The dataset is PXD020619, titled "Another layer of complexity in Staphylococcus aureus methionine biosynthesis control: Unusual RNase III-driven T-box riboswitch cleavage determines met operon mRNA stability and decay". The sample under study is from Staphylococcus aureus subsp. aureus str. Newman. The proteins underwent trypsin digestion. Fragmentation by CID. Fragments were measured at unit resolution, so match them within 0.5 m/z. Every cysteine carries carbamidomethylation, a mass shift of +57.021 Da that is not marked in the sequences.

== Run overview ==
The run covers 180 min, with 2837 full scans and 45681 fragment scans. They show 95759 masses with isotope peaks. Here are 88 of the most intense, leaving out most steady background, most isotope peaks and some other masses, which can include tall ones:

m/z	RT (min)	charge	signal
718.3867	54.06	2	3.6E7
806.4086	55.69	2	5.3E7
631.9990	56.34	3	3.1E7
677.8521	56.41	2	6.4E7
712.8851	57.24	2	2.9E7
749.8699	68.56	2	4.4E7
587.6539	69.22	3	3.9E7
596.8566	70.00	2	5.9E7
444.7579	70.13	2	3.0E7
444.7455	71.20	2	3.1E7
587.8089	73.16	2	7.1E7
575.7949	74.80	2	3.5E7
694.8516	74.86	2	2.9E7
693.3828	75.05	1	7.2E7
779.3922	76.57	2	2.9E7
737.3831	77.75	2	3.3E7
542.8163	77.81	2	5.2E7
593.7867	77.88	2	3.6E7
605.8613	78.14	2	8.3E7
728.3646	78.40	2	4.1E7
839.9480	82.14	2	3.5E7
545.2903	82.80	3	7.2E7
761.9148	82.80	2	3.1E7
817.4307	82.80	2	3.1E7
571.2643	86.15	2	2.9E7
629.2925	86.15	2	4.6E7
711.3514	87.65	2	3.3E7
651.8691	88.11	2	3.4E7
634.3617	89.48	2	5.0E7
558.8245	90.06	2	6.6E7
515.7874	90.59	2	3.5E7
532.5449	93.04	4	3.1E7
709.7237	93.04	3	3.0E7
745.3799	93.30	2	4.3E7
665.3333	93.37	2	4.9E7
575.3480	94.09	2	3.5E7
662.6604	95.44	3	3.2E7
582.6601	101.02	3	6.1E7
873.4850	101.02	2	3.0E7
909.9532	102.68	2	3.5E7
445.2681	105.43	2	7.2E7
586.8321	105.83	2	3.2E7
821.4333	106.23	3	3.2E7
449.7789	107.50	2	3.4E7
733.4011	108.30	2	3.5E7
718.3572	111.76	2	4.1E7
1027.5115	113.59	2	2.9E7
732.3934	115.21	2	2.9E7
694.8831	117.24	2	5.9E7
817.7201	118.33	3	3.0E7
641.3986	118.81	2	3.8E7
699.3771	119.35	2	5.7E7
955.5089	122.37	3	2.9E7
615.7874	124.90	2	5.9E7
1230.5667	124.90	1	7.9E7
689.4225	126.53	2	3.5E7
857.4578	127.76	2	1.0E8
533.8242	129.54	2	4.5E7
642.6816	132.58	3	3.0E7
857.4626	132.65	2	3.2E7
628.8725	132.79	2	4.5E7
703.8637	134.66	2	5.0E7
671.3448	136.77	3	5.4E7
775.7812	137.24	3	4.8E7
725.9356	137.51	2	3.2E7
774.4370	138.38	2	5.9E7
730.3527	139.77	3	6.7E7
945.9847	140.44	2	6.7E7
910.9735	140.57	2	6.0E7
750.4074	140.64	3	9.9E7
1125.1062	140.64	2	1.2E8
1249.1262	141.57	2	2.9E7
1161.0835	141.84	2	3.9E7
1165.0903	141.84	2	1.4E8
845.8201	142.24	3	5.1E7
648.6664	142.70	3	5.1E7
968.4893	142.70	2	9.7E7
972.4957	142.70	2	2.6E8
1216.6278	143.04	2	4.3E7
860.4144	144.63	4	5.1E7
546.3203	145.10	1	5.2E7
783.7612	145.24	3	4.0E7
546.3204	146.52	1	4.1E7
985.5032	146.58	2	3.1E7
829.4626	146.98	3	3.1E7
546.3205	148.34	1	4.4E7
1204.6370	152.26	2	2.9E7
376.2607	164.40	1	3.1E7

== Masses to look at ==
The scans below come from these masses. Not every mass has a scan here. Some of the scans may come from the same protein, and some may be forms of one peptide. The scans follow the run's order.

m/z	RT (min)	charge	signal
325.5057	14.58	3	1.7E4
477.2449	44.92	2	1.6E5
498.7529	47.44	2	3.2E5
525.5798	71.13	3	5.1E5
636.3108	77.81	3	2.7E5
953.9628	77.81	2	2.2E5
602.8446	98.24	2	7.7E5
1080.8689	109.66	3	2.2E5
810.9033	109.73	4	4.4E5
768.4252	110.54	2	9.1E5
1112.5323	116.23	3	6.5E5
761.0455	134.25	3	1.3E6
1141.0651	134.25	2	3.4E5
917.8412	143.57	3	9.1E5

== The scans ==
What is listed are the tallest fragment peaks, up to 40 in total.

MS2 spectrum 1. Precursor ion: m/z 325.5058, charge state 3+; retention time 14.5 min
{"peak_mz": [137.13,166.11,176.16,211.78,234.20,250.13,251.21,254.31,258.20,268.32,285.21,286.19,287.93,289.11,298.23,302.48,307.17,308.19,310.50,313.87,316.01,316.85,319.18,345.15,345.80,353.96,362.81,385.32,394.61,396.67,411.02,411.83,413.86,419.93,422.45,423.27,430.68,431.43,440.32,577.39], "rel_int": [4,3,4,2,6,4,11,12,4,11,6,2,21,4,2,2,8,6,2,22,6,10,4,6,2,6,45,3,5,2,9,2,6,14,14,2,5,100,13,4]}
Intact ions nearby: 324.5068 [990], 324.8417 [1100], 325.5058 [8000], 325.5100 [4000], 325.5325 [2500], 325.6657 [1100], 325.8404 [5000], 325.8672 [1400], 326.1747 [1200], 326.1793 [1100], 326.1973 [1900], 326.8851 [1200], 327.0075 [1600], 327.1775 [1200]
Leading candidate: IHFHGNNK[+8.0142]
Probability correct: 99%
Source protein: Diaminopimelate decarboxylase (lysA, A0A0H3KCP4)
Explained peaks: 440.32 y4; 577.39 y5; 362.81 y6++; 431.43 y7++; 251.21 b2; 268.32 b4++; 411.02 b7++; 137.13 y1-H2O; 287.93 b5-H2O++ or y7+++

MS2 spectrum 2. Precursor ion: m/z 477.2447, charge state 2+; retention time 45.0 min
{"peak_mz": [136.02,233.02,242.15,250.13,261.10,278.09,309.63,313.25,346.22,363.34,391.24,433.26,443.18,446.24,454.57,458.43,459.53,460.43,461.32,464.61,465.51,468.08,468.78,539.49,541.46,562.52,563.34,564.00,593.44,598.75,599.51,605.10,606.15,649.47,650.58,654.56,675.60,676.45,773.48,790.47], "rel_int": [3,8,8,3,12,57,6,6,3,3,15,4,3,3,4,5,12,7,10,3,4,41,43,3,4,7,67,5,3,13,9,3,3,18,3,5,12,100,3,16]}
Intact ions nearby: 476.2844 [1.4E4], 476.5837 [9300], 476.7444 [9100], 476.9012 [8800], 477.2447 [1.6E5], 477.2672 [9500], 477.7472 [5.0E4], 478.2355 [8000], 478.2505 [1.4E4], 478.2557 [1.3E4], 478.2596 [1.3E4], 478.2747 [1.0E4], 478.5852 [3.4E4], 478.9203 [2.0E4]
Leading candidate: YNISYASK[+8.0142]
Probability correct: 99%
Source protein: Diaminopimelate decarboxylase (lysA, A0A0H3KCP4)
Explained peaks: 242.15 y2; 313.25 y3; 563.34 y5; 676.45 y6; 790.47 y7; 278.09 b2; 391.24 b3; 773.48 y7-NH3; 261.10 b2-NH3; 461.32 b4-NH3; 250.13 a2; 363.34 a3; 468.08 precursor-H2O++

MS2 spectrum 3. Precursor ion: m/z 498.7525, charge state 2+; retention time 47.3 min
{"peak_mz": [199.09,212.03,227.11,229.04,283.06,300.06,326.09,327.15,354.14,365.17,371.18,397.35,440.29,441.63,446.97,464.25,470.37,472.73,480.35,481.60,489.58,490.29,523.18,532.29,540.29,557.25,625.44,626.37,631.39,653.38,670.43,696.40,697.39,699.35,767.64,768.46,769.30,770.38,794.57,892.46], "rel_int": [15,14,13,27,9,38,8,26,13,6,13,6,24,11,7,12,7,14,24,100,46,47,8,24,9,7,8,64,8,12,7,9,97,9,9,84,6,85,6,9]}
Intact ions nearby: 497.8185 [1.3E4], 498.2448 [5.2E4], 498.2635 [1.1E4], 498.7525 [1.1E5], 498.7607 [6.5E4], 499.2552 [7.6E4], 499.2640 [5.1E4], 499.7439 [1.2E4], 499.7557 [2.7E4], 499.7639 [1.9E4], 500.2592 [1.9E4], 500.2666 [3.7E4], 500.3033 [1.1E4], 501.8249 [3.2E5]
Leading candidate: NNAAWIGDK[+8.0142]
Probability correct: 99%
Source protein: Neutral metalloproteinase (aur, A0A0H3KFC0)
Explained peaks: 327.15 y3; 440.29 y4; 626.37 y5; 697.39 y6; 768.46 y7; 229.04 b2; 300.06 b3; 371.18 b4; 557.25 b5; 670.43 b6; 212.03 b2-NH3; 283.06 b3-NH3; 354.14 b4-NH3; 540.29 b5-NH3; 653.38 b6-NH3; 699.35 a7; 489.58 precursor-H2O++; 769.30 y7 isotope

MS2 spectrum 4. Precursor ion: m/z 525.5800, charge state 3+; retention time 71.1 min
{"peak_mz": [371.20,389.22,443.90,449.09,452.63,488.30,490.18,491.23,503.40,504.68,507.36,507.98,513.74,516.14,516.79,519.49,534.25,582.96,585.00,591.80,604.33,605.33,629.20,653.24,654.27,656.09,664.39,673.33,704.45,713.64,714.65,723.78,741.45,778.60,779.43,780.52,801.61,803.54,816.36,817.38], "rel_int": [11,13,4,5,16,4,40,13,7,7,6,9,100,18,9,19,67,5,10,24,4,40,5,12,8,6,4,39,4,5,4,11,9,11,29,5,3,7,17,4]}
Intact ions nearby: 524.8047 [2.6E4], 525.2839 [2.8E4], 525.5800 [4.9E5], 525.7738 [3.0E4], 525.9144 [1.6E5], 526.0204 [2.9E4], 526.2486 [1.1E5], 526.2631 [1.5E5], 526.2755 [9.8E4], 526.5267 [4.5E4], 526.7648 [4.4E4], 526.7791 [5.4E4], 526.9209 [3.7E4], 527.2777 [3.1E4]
Leading candidate: QTYDYYK[+8.0142]DTFGR[+10.0083]
Probability correct: 99%
Source protein: Neutral metalloproteinase (aur, A0A0H3KFC0)
Explained peaks: 389.22 y3; 490.18 y4; 605.33 y5; 741.45 y6; 452.63 y7++; 534.25 y8++; 591.80 y9++; 673.33 y10++; 723.78 y11++; 653.24 b5-H2O; 816.36 b6-H2O; 585.00 b9-H2O++; 371.20 y6++ or y3-H2O; 491.23 y4 isotope; 817.38 b6-H2O isotope

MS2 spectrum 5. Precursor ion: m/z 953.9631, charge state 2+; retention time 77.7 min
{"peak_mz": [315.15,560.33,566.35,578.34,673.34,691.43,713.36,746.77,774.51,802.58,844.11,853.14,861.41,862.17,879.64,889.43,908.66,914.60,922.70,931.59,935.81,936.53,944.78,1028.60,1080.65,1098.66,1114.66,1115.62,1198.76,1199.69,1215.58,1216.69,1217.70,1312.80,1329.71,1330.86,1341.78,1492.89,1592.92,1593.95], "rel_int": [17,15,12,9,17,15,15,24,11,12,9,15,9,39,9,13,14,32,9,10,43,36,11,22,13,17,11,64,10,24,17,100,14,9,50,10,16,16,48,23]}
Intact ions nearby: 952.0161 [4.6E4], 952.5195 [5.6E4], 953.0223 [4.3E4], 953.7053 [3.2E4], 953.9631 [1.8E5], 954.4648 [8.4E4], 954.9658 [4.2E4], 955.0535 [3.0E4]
Leading candidate: ALTEYLTSNSNFK[+8.0142]DCK[+8.0142]
Probability correct: 99%
Source protein: Neutral metalloproteinase (aur, A0A0H3KFC0)
Explained peaks: 315.15 y2; 566.35 y4; 713.36 y5; 914.60 y7; 1028.60 y8; 1115.62 y9; 1216.69 y10; 1329.71 y11; 1492.89 y12; 862.17 y14++; 578.34 b5; 691.43 b6; 879.64 b8; 1080.65 b10; 1341.78 b12; 1592.92 b14; 1098.66 y9-NH3; 1199.69 y10-NH3; 1312.80 y11-NH3; 802.58 y13-H2O++; 853.14 y14-H2O++; 560.33 b5-H2O; 673.34 b6-H2O; 774.51 b7-H2O; 1217.70 y10 isotope; 1330.86 y11 isotope; 1593.95 b14 isotope

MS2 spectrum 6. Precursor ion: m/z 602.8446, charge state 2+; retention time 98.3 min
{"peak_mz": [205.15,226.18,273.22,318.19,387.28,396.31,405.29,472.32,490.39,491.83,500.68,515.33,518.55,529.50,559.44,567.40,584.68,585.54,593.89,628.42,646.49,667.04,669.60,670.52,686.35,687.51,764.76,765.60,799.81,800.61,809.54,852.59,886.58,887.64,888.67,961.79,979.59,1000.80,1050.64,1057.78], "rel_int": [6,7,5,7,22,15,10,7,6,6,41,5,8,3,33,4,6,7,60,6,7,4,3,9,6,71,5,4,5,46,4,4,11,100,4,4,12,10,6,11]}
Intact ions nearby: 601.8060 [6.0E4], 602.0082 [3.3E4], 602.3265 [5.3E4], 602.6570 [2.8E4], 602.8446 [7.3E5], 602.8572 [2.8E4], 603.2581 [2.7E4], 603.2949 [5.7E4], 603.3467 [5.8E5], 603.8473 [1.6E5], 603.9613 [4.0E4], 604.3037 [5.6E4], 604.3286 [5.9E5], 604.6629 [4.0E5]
Leading candidate: FGLSIQYGLAK[+8.0142]
Probability correct: 99%
Source protein: Diaminopimelate decarboxylase (lysA, A0A0H3KCP4)
Explained peaks: 226.18 y2; 396.31 y4; 559.44 y5; 687.51 y6; 800.61 y7; 887.64 y8; 1000.80 y9; 500.68 y9++; 1057.78 y10; 529.50 y10++; 205.15 b2; 318.19 b3; 405.29 b4; 646.49 b6; 809.54 b7; 979.59 b9; 1050.64 b10; 670.52 y6-NH3; 387.28 b4-H2O; 628.42 b6-H2O; 490.39 a5; 593.89 precursor-H2O++; 888.67 y8 isotope

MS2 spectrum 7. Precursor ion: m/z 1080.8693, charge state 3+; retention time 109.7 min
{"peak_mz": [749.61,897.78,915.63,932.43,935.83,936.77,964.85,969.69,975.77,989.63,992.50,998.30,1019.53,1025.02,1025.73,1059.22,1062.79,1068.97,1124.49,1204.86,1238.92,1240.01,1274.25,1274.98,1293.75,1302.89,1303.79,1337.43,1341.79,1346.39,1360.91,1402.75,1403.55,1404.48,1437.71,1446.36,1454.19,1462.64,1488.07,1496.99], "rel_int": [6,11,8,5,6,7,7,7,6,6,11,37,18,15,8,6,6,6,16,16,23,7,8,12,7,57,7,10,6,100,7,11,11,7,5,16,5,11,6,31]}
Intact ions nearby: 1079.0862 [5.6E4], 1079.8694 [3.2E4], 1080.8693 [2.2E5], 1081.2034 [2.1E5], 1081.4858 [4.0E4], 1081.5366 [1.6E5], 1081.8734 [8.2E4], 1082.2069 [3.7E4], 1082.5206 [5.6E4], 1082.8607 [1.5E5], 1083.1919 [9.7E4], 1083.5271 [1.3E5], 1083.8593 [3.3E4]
Leading candidate: TFTSLSGANDVVAHELTHGVTQETANLEYK[+8.0142]
Probability correct: 99%
Source protein: Neutral metalloproteinase (aur, A0A0H3KFC0)
Explained peaks: 1204.86 y10; 989.63 y17++; 1025.02 y18++; 1238.92 y22++; 1274.25 y23++; 1302.89 y24++; 1346.39 y25++; 897.78 y25+++; 1402.75 y26++; 1446.36 y27++; 1496.99 y28++; 998.30 y28+++; 969.69 b19++; 1462.64 b28++; 1293.75 y24-H2O++; 1337.43 y25-H2O++; 992.50 y28-H2O+++ or y28-NH3+++; 1124.49 y20++ or b22-H2O++

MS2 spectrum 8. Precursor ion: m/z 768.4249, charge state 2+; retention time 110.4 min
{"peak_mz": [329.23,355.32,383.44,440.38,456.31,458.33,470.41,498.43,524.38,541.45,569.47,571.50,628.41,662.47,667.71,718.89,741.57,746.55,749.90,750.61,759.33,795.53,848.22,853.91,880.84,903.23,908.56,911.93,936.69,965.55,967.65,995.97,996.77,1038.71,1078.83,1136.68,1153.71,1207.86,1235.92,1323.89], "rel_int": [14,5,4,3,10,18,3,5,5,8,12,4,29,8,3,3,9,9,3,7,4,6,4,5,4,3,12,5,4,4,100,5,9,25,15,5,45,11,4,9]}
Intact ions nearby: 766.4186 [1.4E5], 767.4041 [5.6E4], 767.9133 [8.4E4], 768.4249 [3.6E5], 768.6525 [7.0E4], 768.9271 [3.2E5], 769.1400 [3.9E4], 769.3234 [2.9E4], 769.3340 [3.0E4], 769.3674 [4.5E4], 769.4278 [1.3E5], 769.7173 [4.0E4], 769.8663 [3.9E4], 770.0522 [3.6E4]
Leading candidate: VLGIDAPEIGIEPGR
Probability correct: 99%
Source protein: Diaminopimelate decarboxylase (lysA, A0A0H3KCP4)
Explained peaks: 329.23 y3; 458.33 y4; 571.50 y5; 628.41 y6; 741.57 y7; 967.65 y9; 1038.71 y10; 1153.71 y11; 1323.89 y13; 662.47 y13++; 383.44 b4; 498.43 b5; 569.47 b6; 795.53 b8; 908.56 b9; 965.55 b10; 1078.83 b11; 1207.86 b12; 440.38 y4-H2O; 1136.68 y11-NH3; 355.32 a4; 470.41 a5; 541.45 a6

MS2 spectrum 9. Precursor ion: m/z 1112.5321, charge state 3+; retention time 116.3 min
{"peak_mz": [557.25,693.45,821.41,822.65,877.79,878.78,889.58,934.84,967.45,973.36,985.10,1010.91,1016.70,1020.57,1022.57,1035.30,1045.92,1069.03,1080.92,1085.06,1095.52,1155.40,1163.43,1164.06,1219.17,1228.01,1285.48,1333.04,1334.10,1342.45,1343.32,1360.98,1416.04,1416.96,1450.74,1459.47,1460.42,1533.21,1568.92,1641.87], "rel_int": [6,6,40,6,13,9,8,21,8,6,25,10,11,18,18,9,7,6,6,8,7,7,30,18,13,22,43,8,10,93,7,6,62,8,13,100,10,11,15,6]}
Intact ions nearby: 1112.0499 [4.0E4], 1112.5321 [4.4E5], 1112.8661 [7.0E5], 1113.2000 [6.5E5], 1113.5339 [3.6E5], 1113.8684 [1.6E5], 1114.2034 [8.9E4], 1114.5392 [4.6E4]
Leading candidate: LSAFSFNDQTGQATLITNEDENFVK[+8.0142]DEQR[+10.0083]
Probability correct: 99%
Source protein: Neutral metalloproteinase (aur, A0A0H3KFC0)
Explained peaks: 557.25 y4; 693.45 y5; 1641.87 y13; 821.41 y13++; 877.79 y14++; 934.84 y15++; 985.10 y16++; 1163.43 y20++; 1228.01 y21++; 1285.48 y22++; 1342.45 y23++; 1416.04 y24++; 1459.47 y25++; 973.36 y25+++; 1533.21 y26++; 1022.57 y26+++; 1045.92 y27+++; 1333.04 y23-H2O++; 1010.91 b19-H2O++

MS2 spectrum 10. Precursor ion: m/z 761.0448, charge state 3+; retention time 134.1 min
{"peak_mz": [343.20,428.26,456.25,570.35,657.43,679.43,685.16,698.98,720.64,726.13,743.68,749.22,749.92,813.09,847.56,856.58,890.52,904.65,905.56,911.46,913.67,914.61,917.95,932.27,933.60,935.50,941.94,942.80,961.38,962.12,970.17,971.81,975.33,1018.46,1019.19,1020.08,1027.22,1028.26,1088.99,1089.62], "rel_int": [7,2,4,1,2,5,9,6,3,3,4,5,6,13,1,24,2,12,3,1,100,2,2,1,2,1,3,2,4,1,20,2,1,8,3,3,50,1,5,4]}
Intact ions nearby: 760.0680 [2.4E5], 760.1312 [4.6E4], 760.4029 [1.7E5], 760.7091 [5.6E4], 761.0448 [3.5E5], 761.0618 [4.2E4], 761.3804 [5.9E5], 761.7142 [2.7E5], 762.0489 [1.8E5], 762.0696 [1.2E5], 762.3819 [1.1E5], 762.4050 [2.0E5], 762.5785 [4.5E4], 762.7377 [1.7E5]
Leading candidate: DININSIDGGFSLEDLTHQGK[+8.0142]
Probability correct: 90%
Source protein: Neutral metalloproteinase (aur, A0A0H3KFC0)
Explained peaks: 698.98 y13++; 813.09 y15++; 856.58 y16++; 913.67 y17++; 970.17 y18++; 1027.22 y19++; 685.16 y19+++; 343.20 b3; 456.25 b4; 904.65 y17-H2O++; 1018.46 y19-NH3++ or y19-H2O++

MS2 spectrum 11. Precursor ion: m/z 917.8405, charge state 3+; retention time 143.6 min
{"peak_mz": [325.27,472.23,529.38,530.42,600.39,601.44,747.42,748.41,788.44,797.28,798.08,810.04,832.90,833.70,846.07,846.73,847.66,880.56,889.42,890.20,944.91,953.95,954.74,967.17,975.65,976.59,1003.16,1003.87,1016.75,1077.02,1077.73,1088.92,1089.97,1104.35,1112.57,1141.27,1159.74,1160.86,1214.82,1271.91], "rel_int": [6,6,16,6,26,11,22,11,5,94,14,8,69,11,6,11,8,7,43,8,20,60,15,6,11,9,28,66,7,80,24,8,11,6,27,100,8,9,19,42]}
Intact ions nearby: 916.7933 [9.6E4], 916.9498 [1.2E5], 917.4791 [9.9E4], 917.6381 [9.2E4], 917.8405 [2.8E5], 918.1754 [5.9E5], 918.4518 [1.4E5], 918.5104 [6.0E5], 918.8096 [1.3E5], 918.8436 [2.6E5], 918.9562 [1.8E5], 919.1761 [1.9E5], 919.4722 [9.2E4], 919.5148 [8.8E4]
Leading candidate: DITDAIKSEIKVLGIDAPEIGIEPGR selected as M+2
Probability correct: 30%
Source protein: Diaminopimelate decarboxylase (lysA, A0A0H3KCP4), if the peptide is right
Explained peaks: 832.90 y16++; 889.42 y17++; 953.95 y18++; 1214.82 b11; 1089.97 b21++

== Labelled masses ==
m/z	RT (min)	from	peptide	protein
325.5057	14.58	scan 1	IHFHGNNK[+8.0142]	lysA
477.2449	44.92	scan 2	YNISYASK[+8.0142]	lysA
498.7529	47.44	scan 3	NNAAWIGDK[+8.0142]	aur
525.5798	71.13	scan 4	QTYDYYK[+8.0142]DTFGR[+10.0083]	aur
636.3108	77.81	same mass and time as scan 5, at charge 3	ALTEYLTSNSNFK[+8.0142]DCK[+8.0142]	aur
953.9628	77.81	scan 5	ALTEYLTSNSNFK[+8.0142]DCK[+8.0142]	aur
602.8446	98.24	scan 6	FGLSIQYGLAK[+8.0142]	lysA
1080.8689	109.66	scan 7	TFTSLSGANDVVAHELTHGVTQETANLEYK[+8.0142]	aur
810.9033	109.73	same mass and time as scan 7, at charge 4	TFTSLSGANDVVAHELTHGVTQETANLEYK[+8.0142]	aur
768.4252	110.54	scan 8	VLGIDAPEIGIEPGR	lysA
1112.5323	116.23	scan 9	LSAFSFNDQTGQATLITNEDENFVK[+8.0142]DEQR[+10.0083]	aur
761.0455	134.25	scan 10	DININSIDGGFSLEDLTHQGK[+8.0142]	aur
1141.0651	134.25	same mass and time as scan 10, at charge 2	DININSIDGGFSLEDLTHQGK[+8.0142]	aur
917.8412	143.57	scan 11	DITDAIKSEIKVLGIDAPEIGIEPGR selected as M+2 (only a guess)	lysA, if the peptide is right

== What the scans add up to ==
- Scans 1, 2, 6 and 8: 4 peptides of Diaminopimelate decarboxylase (lysA, A0A0H3KCP4). These scans cover residues 55-62, 101-108, 170-180 and 268-282 of its 421 residues. Scan 11 may belong here too.
- Scans 3, 4, 5, 7, 9 and 10: 6 peptides of Neutral metalloproteinase (aur, A0A0H3KFC0). These scans cover residues 224-273, 284-295, 321-329, 339-368 and 465-480 of its 509 residues.